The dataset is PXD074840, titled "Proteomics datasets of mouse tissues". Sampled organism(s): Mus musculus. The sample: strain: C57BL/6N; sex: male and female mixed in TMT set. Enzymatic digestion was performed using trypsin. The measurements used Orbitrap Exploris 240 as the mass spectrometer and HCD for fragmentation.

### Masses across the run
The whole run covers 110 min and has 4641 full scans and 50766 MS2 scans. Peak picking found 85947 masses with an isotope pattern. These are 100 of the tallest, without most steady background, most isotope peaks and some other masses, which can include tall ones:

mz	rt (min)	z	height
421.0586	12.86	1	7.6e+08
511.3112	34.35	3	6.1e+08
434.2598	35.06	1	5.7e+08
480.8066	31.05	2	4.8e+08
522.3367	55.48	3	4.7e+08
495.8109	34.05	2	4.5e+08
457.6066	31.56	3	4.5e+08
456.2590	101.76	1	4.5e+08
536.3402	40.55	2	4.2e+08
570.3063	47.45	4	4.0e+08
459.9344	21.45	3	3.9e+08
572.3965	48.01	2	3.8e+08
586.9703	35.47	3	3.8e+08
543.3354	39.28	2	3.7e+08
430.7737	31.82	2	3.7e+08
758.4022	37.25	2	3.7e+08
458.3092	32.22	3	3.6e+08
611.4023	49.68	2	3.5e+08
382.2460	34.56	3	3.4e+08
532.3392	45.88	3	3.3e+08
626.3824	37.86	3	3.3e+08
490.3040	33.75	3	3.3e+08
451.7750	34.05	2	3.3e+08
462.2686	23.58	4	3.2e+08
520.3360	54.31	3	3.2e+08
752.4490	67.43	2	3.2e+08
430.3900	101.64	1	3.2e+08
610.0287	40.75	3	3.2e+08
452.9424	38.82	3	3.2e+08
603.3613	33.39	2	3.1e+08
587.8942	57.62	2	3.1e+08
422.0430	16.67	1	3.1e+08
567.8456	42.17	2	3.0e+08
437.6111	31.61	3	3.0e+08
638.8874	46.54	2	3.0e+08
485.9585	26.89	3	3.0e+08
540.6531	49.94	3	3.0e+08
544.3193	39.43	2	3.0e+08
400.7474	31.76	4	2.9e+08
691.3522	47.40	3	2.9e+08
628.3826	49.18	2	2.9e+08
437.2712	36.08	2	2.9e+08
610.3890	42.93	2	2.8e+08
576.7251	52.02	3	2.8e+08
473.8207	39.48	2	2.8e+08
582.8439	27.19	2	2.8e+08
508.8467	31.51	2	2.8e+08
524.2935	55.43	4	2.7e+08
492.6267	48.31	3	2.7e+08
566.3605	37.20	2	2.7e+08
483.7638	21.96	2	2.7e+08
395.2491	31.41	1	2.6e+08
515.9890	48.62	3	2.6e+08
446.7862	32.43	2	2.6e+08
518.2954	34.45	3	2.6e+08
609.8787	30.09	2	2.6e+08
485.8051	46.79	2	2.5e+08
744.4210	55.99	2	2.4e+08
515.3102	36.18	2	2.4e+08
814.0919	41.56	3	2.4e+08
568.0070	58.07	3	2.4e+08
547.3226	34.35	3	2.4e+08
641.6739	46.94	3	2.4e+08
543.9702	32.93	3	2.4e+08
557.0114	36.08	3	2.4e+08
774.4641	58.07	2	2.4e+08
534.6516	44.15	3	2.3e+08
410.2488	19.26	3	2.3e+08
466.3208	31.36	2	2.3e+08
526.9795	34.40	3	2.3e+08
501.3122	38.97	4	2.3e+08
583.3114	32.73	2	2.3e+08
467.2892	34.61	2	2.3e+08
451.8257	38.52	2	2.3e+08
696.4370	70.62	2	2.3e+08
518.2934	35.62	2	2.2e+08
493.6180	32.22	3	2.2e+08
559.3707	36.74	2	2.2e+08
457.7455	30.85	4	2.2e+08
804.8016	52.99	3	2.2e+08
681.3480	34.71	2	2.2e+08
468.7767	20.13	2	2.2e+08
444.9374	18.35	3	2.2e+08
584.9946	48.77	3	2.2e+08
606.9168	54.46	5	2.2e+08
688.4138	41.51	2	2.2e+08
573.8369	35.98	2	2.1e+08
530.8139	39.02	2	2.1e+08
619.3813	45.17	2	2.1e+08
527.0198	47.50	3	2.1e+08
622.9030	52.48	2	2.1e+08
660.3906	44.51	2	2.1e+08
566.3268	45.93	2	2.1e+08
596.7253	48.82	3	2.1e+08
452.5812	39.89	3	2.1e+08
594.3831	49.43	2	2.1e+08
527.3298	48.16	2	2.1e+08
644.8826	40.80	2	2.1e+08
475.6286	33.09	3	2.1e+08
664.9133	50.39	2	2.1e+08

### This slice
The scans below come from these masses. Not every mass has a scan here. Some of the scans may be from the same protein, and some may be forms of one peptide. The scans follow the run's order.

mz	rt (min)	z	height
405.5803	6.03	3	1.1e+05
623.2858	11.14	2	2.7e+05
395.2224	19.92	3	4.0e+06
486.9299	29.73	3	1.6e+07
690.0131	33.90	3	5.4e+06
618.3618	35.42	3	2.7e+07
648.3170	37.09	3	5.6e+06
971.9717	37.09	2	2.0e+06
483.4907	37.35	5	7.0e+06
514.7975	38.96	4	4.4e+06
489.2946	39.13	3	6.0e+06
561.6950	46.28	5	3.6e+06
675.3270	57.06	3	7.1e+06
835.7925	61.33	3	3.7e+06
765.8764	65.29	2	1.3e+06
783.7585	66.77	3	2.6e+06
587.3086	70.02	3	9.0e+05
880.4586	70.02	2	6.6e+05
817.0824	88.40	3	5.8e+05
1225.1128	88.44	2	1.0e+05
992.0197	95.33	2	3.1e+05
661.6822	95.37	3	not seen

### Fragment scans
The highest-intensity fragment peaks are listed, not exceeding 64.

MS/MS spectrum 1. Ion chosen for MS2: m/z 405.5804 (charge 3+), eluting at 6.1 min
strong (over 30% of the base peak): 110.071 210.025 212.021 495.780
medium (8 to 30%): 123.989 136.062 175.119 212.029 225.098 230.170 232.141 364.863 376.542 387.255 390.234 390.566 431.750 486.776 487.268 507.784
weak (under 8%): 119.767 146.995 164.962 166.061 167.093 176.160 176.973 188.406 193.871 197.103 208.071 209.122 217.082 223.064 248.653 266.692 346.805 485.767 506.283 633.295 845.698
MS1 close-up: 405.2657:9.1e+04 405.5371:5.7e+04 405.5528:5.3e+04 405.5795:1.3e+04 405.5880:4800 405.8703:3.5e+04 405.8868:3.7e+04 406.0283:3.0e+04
Fragment annotation: none
Best hit: unknown

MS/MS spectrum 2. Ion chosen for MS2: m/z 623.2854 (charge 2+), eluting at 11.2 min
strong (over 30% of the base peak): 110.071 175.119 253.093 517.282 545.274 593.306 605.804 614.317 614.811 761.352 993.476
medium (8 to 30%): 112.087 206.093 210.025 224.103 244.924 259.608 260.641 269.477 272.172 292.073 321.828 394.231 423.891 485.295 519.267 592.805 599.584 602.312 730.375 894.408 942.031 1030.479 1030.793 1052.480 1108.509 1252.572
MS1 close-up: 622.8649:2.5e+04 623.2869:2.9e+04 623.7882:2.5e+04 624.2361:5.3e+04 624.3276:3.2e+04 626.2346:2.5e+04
Fragment annotation: none
Best hit: none found

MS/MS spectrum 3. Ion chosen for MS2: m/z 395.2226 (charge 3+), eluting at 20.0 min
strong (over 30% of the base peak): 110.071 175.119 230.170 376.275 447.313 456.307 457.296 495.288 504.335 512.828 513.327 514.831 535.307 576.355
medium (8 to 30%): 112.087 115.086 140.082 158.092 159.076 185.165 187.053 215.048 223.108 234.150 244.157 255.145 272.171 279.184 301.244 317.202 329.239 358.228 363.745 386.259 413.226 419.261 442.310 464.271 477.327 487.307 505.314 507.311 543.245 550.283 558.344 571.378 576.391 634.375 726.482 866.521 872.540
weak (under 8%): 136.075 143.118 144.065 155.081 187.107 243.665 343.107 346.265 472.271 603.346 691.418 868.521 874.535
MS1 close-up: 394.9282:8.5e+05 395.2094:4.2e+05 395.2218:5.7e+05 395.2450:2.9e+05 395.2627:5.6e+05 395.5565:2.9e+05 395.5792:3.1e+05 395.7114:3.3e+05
Fragment annotation:
- 110.071: H immonium
- 112.087: R-17 immonium
- 158.092: y1-17
- 175.119: y1
- 230.170: whole tag
- 317.202: b1
- 413.226: y3
- 464.271: b2
- 507.311: a3
- 535.307: b3
- 550.283: y4
- 634.375: b4
Best hit: [+229.1629]-SFAVHTHR
Est. probability: 99%

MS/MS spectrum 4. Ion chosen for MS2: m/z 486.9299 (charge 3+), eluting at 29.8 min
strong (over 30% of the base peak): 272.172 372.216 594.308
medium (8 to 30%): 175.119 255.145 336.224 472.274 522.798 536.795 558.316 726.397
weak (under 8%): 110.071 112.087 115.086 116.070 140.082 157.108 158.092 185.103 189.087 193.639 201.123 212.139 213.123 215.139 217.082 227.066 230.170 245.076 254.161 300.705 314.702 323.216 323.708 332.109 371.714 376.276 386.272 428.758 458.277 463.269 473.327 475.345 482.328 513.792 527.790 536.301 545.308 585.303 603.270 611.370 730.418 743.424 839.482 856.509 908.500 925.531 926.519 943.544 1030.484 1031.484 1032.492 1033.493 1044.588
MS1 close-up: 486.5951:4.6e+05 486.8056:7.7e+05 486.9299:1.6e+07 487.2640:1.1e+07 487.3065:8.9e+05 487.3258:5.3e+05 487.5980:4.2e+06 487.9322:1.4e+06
Fragment annotation:
- 112.087: R-17 immonium
- 157.108: y1-18
- 158.092: y1-17
- 175.119: y1
- 189.087: int SE-28
- 193.639: b1^2
- 201.123: int IS
- 217.082: int SE
- 227.066: int ED-18
- 230.170: whole tag
- 245.076: int ED
- 254.161: y2-18
- 255.145: y2-17
- 272.172: y2
- 314.702: b3^2
- 332.109: int SED
- 372.216: b4^2
- 386.272: b1
- 428.758: b5^2
- 463.269: b6-18^2
- 472.274: b6^2
- 482.328: b2-17
- 527.790: b7-18^2
- 536.795: b7^2
- 585.303: b8-18^2
- 594.308: b8^2
- 603.270: y5
- 611.370: b3-17
- 726.397: b4-17
- 743.424: b4
- 839.482: b5-17
- 856.509: b5
- 925.531: b6-18
- 926.519: b6-17
- 943.544: b6
Best hit: [+229.1629]-RLEDISEDPR
Est. probability: 99%

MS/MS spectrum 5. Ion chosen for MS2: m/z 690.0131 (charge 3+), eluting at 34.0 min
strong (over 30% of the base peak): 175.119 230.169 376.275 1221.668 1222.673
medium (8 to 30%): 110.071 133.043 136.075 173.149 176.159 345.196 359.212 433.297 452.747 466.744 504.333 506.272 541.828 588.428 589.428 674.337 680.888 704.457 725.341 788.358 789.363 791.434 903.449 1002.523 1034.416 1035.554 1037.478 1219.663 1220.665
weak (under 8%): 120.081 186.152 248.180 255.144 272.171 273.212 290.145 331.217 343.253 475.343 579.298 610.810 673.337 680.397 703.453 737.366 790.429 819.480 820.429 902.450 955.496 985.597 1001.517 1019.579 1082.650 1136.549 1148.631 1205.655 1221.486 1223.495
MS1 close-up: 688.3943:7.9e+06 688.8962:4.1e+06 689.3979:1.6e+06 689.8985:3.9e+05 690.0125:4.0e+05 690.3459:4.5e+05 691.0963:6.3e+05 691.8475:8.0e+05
Fragment annotation:
- 133.043: C(cam) immonium
- 136.075: Y immonium
- 175.119: y1
- 230.169: whole tag
- 255.144: y2-17
- 272.171: y2
- 466.744: b6^2
- 506.272: y4
- 725.341: b11^2
- 820.429: y7
- 1037.478: y9
- 1136.549: y10
Best hit: [+229.1629]-RVC[+57.0215]GTEVGC[+57.0215]SNIAYPR
Est. probability: 90%

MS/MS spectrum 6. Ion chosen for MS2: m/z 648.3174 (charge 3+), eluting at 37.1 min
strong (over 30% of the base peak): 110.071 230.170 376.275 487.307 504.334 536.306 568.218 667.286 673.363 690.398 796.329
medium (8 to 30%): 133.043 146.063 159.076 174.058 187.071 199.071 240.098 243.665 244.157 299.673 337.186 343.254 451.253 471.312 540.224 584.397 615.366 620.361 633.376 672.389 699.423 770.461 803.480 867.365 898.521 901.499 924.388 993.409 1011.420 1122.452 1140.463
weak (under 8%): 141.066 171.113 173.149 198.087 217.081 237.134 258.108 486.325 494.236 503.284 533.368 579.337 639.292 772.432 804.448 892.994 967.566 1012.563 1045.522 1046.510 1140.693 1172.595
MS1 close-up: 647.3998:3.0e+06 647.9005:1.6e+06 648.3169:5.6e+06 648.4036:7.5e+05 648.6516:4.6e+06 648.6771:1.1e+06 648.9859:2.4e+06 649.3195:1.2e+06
Fragment annotation:
- 110.071: H immonium
- 146.063: a1
- 159.076: int GE-28
- 171.113: int LG
- 174.058: b1
- 187.071: int GE
- 199.071: int SE-18
- 217.081: int SE
- 230.170: whole tag
- 237.134: int HV
- 240.098: int EQ-18
- 244.157: y2-17^2
- 258.108: int EQ
- 337.186: y4-17^2
- 376.275: y1
- 486.325: y2-18
- 487.307: y2-17
- 494.236: int EQHV
- 504.334: y2
- 540.224: a4
- 568.218: b4
- 615.366: y3-18
- 633.376: y3
- 639.292: a5
- 667.286: b5
- 672.389: y4-18
- 690.398: y4
- 796.329: b6
- 803.480: y5
- 867.365: b7
- 924.388: b8
- 993.409: b9-18
- 1011.420: b9
- 1122.452: b10-18
- 1140.463: b10
Best hit: [+42.0106]-MEQHVEAGSELGEQK[+229.1629]
Est. probability: 99%

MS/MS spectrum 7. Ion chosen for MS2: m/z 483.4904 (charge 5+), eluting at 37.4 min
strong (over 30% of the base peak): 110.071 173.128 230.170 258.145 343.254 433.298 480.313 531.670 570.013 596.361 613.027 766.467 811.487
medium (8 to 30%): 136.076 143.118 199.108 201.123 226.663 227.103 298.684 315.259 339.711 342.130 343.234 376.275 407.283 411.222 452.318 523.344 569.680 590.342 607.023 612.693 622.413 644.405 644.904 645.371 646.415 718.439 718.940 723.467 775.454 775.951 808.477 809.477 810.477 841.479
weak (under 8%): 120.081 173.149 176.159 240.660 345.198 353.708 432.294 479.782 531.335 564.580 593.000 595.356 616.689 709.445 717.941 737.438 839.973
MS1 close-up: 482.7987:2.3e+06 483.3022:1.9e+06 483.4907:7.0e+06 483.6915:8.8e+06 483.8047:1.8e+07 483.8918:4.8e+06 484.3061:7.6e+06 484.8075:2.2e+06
Fragment annotation:
- 110.071: H immonium
- 120.081: F immonium
- 230.170: whole tag
- 240.660: b2^2
- 315.259: a1
- 342.130: int PED
- 343.254: b1
- 353.708: b4^2
- 376.275: y1
- 407.283: y4^3
- 411.222: b5^2
- 452.318: a2
- 480.313: b2
- 531.670: y7^3
- 570.013: y8^3
- 613.027: y9^3
- 645.371: y10^3
- 723.467: y6^2
Best hit: [+229.1629]-LHPEDFPEK[+229.1629]EK[+229.1629]K[+229.1629]
Est. probability: 99%

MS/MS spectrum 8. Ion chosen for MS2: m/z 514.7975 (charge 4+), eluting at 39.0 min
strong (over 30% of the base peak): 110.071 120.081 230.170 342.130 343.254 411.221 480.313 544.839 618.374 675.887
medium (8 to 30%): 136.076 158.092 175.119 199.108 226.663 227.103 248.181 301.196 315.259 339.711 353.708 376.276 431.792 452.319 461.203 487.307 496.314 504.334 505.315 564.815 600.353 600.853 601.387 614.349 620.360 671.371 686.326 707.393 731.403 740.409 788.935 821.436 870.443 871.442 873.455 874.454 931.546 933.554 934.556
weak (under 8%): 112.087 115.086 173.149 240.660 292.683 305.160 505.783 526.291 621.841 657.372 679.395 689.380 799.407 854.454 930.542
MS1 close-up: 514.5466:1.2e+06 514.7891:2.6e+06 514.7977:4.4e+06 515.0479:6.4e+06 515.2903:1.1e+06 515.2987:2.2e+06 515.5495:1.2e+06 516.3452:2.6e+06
Relative to scan 7, the neutral mass is about 357.25 Da lighter. The peaks in common include scan 7's b1, b2, b2^2, b4^2, b5^2 and y1. Moved by the same mass, divided by the ion's charge: that scan's y6^2 to 544.839 (y5^2 here), y10^3 to 526.291 (y9^3 here).
Fragment annotation:
- 110.071: H immonium
- 120.081: F immonium
- 199.108: int PE-28
- 227.103: int PE
- 230.170: whole tag
- 240.660: b2^2
- 315.259: a1
- 342.130: int PED
- 343.254: b1
- 353.708: b4^2
- 376.276: y1
- 411.221: b5^2
- 431.792: y3^2
- 452.319: a2
- 480.313: b2
- 487.307: y2-18
- 496.314: y4^2
- 505.315: y2
- 526.291: y9^3
- 544.839: y5^2
- 618.374: y6^2
- 675.887: y7^2
- 731.403: y8-18^2
- 740.409: y8^2
- 788.935: y9^2
- 821.436: b5
Best hit: [+229.1629]-LHPEDFPEK[+229.1629]EK[+229.1629]
Est. probability: 99%

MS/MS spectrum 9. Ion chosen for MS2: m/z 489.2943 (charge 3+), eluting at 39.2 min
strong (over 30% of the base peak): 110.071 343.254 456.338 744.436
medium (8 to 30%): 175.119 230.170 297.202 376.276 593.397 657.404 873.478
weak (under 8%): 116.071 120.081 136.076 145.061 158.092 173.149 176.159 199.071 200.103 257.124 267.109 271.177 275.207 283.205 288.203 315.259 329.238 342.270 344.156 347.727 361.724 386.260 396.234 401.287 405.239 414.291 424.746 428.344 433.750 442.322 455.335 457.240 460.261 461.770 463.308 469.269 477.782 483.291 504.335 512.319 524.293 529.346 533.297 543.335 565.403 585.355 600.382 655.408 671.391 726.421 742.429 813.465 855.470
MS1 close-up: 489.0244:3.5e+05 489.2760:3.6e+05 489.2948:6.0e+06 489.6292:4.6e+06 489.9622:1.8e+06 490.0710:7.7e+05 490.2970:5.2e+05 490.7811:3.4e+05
Fragment annotation:
- 110.071: H immonium
- 145.061: int SG
- 158.092: y1-17
- 175.119: y1
- 200.103: int AQ
- 230.170: whole tag
- 257.124: int GAQ
- 267.109: int HE
- 271.177: y2-17
- 288.203: y2
- 297.202: b3^2
- 315.259: a1
- 343.254: b1
- 344.156: int SGAQ
- 361.724: b4^2
- 396.234: b5-18^2
- 401.287: y3
- 405.239: b5^2
- 424.746: b6-18^2
- 428.344: a2
- 433.750: b6^2
- 456.338: b2
- 460.261: b7-18^2
- 469.269: b7^2
- 483.291: precursor-18^3
- 512.319: y4-17
- 524.293: b8-18^2
- 529.346: y4
- 533.297: b8^2
- 565.403: a3
- 593.397: b3
- 600.382: y5
- 657.404: y6
- 726.421: y7-18
- 744.436: y7
- 855.470: y8-18
- 873.478: y8
Best hit: [+229.1629]-IIHESGAQILR
Est. probability: 99%

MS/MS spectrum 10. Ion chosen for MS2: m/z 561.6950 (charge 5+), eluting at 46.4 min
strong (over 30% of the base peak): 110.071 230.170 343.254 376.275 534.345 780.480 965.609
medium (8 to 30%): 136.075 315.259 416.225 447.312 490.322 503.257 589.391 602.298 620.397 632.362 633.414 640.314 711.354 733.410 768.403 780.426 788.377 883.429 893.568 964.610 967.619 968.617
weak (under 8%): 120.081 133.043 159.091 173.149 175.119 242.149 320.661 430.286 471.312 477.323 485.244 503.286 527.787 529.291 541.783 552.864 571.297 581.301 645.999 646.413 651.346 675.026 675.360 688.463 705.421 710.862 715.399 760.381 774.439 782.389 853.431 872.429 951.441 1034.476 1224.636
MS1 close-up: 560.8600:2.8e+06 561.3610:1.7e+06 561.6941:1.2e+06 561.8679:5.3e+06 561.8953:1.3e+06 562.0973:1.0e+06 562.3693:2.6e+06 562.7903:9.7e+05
Fragment annotation:
- 110.071: H immonium
- 120.081: F immonium
- 175.119: y1
- 230.170: whole tag
- 320.661: y6^2
- 416.225: y4
- 430.286: b2
- 485.244: y5-18
- 503.257: y5
- 541.783: b8^2
- 581.301: b14^3
- 632.362: b4
- 640.314: y6
- 651.346: b16^3
- 675.026: b17^3
- 675.360: b17^3 13C
- 711.354: y7
- 715.399: b5-18
- 733.410: b5
- 782.389: y8
- 853.431: y9
Best hit: [+229.1629]-VTMATHPDGFRLEGPLAAAHSSGPR
Est. probability: 99%

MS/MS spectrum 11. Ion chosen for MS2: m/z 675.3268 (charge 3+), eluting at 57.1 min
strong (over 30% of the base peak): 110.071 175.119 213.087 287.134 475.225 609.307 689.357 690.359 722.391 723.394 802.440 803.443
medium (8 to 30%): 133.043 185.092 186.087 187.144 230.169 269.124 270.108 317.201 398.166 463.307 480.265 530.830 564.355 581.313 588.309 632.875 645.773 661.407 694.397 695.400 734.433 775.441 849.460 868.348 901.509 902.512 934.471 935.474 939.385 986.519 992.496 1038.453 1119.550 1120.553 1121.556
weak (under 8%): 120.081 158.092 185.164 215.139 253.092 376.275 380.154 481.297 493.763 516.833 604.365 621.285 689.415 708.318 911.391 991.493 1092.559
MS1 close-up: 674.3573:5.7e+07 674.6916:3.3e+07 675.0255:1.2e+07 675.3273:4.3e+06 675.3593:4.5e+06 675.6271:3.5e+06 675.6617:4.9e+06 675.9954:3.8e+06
Fragment annotation:
- 110.071: H immonium
- 120.081: F immonium
- 133.043: C(cam) immonium
- 158.092: y1-17
- 175.119: y1
- 230.169: whole tag
- 317.201: b1
- 493.763: y7^2
- 621.285: b4
- 645.773: b10^2
- 708.318: b5
- 734.433: y5
- 849.460: y6
- 868.348: b6
- 911.391: a7
- 939.385: b7
- 986.519: y7
- 1038.453: b8
Best hit: [+229.1629]-SC[+57.0215]GSSC[+57.0215]AVHDLIFWR
Est. probability: 99%

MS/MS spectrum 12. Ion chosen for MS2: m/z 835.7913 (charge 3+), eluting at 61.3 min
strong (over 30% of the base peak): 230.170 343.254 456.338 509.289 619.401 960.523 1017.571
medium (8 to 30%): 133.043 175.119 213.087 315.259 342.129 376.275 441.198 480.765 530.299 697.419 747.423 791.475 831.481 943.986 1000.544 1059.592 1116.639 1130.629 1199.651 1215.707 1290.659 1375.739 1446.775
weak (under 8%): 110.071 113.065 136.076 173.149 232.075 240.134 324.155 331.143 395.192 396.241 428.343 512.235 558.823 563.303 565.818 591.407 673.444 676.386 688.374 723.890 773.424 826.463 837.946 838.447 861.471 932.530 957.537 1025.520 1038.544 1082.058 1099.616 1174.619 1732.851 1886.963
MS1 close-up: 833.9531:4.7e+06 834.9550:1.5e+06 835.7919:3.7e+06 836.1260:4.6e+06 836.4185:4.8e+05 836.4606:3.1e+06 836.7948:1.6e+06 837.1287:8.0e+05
Fragment annotation:
- 133.043: C(cam) immonium
- 136.076: Y immonium
- 175.119: y1
- 213.087: int PD
- 230.170: whole tag
- 232.075: int AC[+57.0215]
- 315.259: a1
- 331.143: int VAC[+57.0215]
- 342.129: int PDE
- 343.254: b1
- 396.241: y4^2
- 428.343: a2
- 441.198: int PDEV
- 456.338: b2
- 509.289: y6^2
- 512.235: int PDEVA
- 558.823: y7^2
- 591.407: a3
- 619.401: b3
- 688.374: y9^2
- 723.890: y10^2
- 773.424: y11^2
- 791.475: y4
- 831.481: b5
- 837.946: y12^2
- 838.447: y12^2 13C
- 932.530: a6
- 943.986: y14^2
- 960.523: b6
- 1000.544: y6-17
- 1017.571: y6
- 1025.520: y15^2
- 1059.592: b7
- 1082.058: y16^2
- 1099.616: y7-17
- 1116.639: y7
- 1130.629: b8
- 1215.707: y8
- 1290.659: b9
- 1375.739: y9
- 1446.775: y10
- 1886.963: y14
Best hit: [+229.1629]-ILYPDEVAC[+57.0215]VVPEVC[+57.0215]K[+229.1629]R
Est. probability: 99%

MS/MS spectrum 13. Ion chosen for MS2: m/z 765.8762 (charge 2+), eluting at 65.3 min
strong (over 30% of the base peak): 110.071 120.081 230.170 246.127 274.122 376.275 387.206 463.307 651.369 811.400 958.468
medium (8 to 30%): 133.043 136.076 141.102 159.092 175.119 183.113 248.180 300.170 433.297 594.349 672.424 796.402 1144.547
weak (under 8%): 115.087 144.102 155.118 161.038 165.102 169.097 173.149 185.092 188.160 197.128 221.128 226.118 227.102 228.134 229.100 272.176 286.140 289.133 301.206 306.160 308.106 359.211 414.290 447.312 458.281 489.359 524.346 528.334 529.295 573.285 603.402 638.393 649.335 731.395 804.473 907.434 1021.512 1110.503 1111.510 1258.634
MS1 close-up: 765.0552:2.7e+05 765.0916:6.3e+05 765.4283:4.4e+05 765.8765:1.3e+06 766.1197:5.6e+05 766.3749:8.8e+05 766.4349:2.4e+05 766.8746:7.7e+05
Fragment annotation:
- 120.081: F immonium
- 133.043: a1
- 159.092: W immonium
- 230.170: whole tag
- 246.127: a2
- 272.176: int LW-28
- 274.122: b2
- 300.170: int LW
- 308.106: int FC[+57.0215]
- 359.211: a3
- 376.275: y1
- 387.206: b3
- 463.307: y2
- 573.285: b4
- 594.349: y3
- 651.369: y4
- 811.400: y5
- 958.468: y6
- 1144.547: y7
Best hit: C[+57.0215]LLWFC[+57.0215]GMSK[+229.1629]
Est. probability: 99%

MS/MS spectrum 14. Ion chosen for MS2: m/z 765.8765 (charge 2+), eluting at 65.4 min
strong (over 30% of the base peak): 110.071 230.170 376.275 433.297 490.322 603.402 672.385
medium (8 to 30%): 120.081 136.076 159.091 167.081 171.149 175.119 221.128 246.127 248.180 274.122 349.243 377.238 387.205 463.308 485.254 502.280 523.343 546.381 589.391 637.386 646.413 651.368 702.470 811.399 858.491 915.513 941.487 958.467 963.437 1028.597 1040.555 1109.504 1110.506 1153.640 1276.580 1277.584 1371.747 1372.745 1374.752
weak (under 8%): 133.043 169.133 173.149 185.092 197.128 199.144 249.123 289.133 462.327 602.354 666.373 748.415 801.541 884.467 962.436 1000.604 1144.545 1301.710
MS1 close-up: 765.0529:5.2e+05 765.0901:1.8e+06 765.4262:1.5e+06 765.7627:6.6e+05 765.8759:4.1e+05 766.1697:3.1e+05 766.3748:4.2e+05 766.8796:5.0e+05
Same precursor as scan 13 and at about the same time. Shared peaks include scan 13's b2, b3, y1, y2, y4, y5, y6 and y7.
Fragment annotation:
- 120.081: F immonium
- 133.043: a1
- 159.091: W immonium
- 230.170: whole tag
- 246.127: a2
- 274.122: b2
- 376.275: y1
- 387.205: b3
- 463.308: y2
- 651.368: y4
- 811.399: y5
- 958.467: y6
- 1144.545: y7
Best hit: C[+57.0215]LLWFC[+57.0215]GMSK[+229.1629]
Est. probability: 99%

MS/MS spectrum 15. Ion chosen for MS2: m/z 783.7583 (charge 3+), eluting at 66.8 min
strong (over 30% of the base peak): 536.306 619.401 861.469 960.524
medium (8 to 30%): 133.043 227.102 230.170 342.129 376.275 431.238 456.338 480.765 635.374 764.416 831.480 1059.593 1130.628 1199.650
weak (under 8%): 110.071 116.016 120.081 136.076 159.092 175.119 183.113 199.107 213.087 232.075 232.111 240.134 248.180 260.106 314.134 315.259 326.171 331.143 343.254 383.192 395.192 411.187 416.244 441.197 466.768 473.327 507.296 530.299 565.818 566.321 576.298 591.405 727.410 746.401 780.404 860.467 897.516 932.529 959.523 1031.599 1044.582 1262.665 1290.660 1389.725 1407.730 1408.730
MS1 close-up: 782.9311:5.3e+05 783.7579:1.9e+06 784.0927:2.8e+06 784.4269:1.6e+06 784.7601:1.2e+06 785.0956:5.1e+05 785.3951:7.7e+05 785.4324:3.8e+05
Against scan 12, this peptide measures about 156.10 Da lighter. Shared peaks include scan 12's b1, b2, b3, b5, b6, b7, b8 and b9. Shifted by that mass, divided by the ion's charge: scan 12's y4 to 635.374 (y3 here), y6 to 861.469 (y5 here), y6^2 to 431.238 (y5^2 here).
Fragment annotation:
- 133.043: C(cam) immonium
- 136.076: Y immonium
- 199.107: int PE-28
- 213.087: int PD
- 227.102: int PE
- 230.170: whole tag
- 232.075: int AC[+57.0215]
- 232.111: int C[+57.0215]V-28
- 260.106: int C[+57.0215]V
- 315.259: a1
- 326.171: int VPE
- 331.143: int VAC[+57.0215]
- 342.129: int PDE
- 343.254: b1
- 376.275: y1
- 431.238: y5^2
- 441.197: int PDEV
- 456.338: b2
- 536.306: y2
- 591.405: a3
- 619.401: b3
- 635.374: y3
- 746.401: y4-18
- 764.416: y4
- 831.480: b5
- 861.469: y5
- 932.529: a6
- 960.524: b6
- 1031.599: a7
- 1059.593: b7
- 1130.628: b8
- 1262.665: a9
- 1290.660: b9
- 1389.725: b10
Best hit: [+229.1629]-ILYPDEVAC[+57.0215]VVPEVC[+57.0215]K[+229.1629]
Est. probability: 99%

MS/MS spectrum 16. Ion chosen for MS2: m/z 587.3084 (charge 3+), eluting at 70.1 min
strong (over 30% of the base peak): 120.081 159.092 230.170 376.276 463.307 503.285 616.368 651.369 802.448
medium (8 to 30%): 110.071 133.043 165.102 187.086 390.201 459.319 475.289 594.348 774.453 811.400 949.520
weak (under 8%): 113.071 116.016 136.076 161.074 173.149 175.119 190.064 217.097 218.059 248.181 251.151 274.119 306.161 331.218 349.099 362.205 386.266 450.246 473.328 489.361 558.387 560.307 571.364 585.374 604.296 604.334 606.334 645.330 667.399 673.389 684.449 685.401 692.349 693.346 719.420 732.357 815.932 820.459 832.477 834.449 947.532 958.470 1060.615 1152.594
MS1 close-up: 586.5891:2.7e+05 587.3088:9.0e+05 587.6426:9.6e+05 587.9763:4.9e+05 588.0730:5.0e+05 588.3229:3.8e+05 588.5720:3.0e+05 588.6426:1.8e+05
Relative to scan 14, the neutral mass is about 229.16 Da heavier. The peaks in common include scan 14's y1, y2, y4, y5 and y6. Shifted by that mass: that scan's b2 to 503.285, b3 to 616.368.
Fragment annotation:
- 120.081: F immonium
- 133.043: C(cam) immonium
- 159.092: W immonium
- 190.064: int C[+57.0215]G-28
- 218.059: int C[+57.0215]G
- 230.170: whole tag
- 349.099: int C[+57.0215]GM
- 362.205: a1
- 376.276: y1
- 390.201: b1
- 463.307: y2
- 475.289: a2
- 503.285: b2
- 594.348: y3
- 616.368: b3
- 651.369: y4
- 774.453: a4
- 802.448: b4
- 811.400: y5
- 949.520: b5
- 958.470: y6
Best hit: [+229.1629]-C[+57.0215]LLWFC[+57.0215]GMSK[+229.1629]
Est. probability: 99%

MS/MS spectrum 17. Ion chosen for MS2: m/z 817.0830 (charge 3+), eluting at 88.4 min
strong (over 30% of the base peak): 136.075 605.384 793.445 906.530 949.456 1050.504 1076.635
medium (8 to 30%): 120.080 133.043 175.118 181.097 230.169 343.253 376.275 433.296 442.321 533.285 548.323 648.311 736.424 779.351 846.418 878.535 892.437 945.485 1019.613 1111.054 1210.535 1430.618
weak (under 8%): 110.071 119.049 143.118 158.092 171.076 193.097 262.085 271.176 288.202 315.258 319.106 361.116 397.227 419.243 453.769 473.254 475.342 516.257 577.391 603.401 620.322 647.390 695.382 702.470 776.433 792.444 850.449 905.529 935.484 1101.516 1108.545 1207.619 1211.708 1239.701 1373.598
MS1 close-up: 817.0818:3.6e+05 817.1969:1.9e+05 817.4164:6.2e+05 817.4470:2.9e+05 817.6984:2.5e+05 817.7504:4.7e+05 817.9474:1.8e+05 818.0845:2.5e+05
Fragment annotation:
- 133.043: C(cam) immonium
- 136.075: Y immonium
- 158.092: y1-17
- 175.118: y1
- 230.169: whole tag
- 262.085: int C[+57.0215]T
- 271.176: y2-17
- 288.202: y2
- 315.258: a1
- 319.106: int C[+57.0215]TG
- 343.253: b1
- 361.116: int MDN
- 419.243: y3
- 442.321: b2
- 516.257: y4-17
- 533.285: y4
- 577.391: a3
- 605.384: b3
- 648.311: y5
- 736.424: b4
- 779.351: y6
- 793.445: b5
- 878.535: a6
- 892.437: y7
- 906.530: b6
- 949.456: y8
- 1019.613: b7
- 1050.504: y9
- 1076.635: b8
- 1210.535: y10
- 1211.708: a9
- 1239.701: b9
- 1373.598: y11
- 1430.618: y12
Best hit: [+229.1629]-LVYMGLLGYC[+57.0215]TGLMDNMLR
Est. probability: 99%

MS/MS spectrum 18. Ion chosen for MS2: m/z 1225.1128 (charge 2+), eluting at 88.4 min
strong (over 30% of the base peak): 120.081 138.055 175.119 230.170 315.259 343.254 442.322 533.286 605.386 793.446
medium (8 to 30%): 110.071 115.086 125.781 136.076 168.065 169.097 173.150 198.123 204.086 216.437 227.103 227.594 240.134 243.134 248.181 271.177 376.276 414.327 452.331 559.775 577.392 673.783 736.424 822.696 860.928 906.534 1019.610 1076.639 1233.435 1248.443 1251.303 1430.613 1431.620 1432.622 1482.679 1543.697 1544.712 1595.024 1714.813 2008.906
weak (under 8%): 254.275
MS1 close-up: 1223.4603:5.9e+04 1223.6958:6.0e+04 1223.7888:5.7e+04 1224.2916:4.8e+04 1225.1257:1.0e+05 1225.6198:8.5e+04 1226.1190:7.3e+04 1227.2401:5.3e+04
Same neutral mass as scan 17, at another charge and at about the same time. Shared peaks include that scan's b4, b5, b6, b7, b8, y1, y4 and y12.
Fragment annotation:
- 136.076: Y immonium
- 175.119: y1
- 230.170: whole tag
- 271.177: y2-17
- 315.259: a1
- 343.254: b1
- 414.327: a2
- 442.322: b2
- 533.286: y4
- 577.392: a3
- 605.386: b3
- 736.424: b4
- 793.446: b5
- 906.534: b6
- 1019.610: b7
- 1076.639: b8
- 1430.613: y12
- 1431.620: y12 13C
- 1432.622: y12 13C2
- 1543.697: y13
- 1544.712: y13 13C
Best hit: [+229.1629]-LVYMGLLGYC[+57.0215]TGLMDNMLR
Est. probability: 90%

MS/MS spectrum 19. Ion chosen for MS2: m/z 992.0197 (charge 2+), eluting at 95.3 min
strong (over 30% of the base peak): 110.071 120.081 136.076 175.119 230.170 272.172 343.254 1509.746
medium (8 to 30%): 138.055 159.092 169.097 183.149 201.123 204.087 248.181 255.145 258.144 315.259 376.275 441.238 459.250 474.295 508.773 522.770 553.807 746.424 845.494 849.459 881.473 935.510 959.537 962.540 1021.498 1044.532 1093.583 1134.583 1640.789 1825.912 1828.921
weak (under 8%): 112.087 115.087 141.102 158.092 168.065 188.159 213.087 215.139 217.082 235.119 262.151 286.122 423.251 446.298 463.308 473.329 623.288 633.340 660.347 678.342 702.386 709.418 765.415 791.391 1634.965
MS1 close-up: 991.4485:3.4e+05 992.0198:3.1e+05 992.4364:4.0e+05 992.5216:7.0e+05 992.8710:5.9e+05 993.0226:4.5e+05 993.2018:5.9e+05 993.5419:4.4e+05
Fragment annotation:
- 112.087: R-17 immonium
- 120.081: F immonium
- 158.092: y1-17
- 175.119: y1
- 230.170: whole tag
- 262.151: y2
- 286.122: int MPG
- 315.259: a1
- 343.254: b1
- 446.298: a2
- 474.295: b2
- 660.347: y6
- 702.386: b4
- 791.391: y7
- 849.459: b5
- 962.540: b6
- 1021.498: y9
- 1093.583: b7
- 1134.583: y10
- 1509.746: y13
- 1640.789: y14
Best hit: [+229.1629]-LMPMFLMVMPGMISR
Est. probability: 99%

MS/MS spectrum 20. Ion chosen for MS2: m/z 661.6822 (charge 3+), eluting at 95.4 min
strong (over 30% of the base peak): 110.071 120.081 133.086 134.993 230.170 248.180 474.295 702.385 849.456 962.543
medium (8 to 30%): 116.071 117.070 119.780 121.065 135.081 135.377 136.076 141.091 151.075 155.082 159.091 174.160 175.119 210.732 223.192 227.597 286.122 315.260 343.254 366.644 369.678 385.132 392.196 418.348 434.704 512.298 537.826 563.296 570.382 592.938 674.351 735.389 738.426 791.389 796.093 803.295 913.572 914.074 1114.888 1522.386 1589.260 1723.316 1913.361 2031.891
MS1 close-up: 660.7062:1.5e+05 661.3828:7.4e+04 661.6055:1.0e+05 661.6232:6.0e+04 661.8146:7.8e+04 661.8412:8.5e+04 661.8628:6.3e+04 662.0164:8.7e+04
The same neutral mass as scan 19, at another charge and at about the same time. Shared peaks include that scan's b1, b2, b4, b5, b6, y1 and y7.
Fragment annotation:
- 120.081: F immonium
- 175.119: y1
- 230.170: whole tag
- 286.122: int MPG
- 315.260: a1
- 343.254: b1
- 474.295: b2
- 563.296: y5
- 702.385: b4
- 791.389: y7
- 849.456: b5
- 962.543: b6
Best hit: [+229.1629]-LMPMFLMVMPGMISR
Est. probability: 99%

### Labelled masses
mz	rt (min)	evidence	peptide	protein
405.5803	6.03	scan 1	unassigned	-
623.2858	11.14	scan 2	unassigned	-
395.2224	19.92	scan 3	[+229.1629]-SFAVHTHR	Aspdh
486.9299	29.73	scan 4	[+229.1629]-RLEDISEDPR	Slc5a2
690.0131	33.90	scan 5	[+229.1629]-RVC[+57.0215]GTEVGC[+57.0215]SNIAYPR	Slc5a2
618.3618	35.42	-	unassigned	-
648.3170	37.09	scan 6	[+42.0106]-MEQHVEAGSELGEQK[+229.1629]	Slc5a2
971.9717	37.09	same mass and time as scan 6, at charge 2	[+42.0106]-MEQHVEAGSELGEQK[+229.1629]	Slc5a2
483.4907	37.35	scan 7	[+229.1629]-LHPEDFPEK[+229.1629]EK[+229.1629]K[+229.1629]	Ndufc2
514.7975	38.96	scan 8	[+229.1629]-LHPEDFPEK[+229.1629]EK[+229.1629]	Ndufc2
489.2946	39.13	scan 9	[+229.1629]-IIHESGAQILR	Aspdh
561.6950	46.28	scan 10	[+229.1629]-VTMATHPDGFRLEGPLAAAHSSGPR	Aspdh
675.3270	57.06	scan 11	[+229.1629]-SC[+57.0215]GSSC[+57.0215]AVHDLIFWR	Rtn3
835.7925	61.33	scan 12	[+229.1629]-ILYPDEVAC[+57.0215]VVPEVC[+57.0215]K[+229.1629]R	Slc5a2
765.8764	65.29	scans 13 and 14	C[+57.0215]LLWFC[+57.0215]GMSK[+229.1629]	Slc5a2
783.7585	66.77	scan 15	[+229.1629]-ILYPDEVAC[+57.0215]VVPEVC[+57.0215]K[+229.1629]	Slc5a2
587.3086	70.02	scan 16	[+229.1629]-C[+57.0215]LLWFC[+57.0215]GMSK[+229.1629]	Slc5a2
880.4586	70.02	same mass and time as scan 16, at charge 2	[+229.1629]-C[+57.0215]LLWFC[+57.0215]GMSK[+229.1629]	Slc5a2
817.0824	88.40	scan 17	[+229.1629]-LVYMGLLGYC[+57.0215]TGLMDNMLR	Ndufc2
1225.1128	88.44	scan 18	[+229.1629]-LVYMGLLGYC[+57.0215]TGLMDNMLR	Ndufc2
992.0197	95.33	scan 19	[+229.1629]-LMPMFLMVMPGMISR	Slc5a2
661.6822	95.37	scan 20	[+229.1629]-LMPMFLMVMPGMISR	Slc5a2

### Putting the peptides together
- Scans 3, 9 and 10: 3 peptides of Aspartate dehydrogenase domain-containing protein (Aspdh, Q9DCQ2). These scans cover residues 83-93, 152-176 and 243-250 of its 287 residues.
- Scans 4, 5, 6, 12, 13, 14, 15, 16, 19 and 20: 7 peptides of Sodium/glucose cotransporter 2 (Slc5a2, Q923I7). These scans cover residues 1-15, 320-366, 609-618 and 637-646 of its 670 residues.
- Scans 7, 8, 17 and 18: 3 peptides of NADH dehydrogenase [ubiquinone] 1 subunit C2 (Ndufc2, Q9CQ54). These scans cover residues 31-49 and 96-107 of its 120 residues.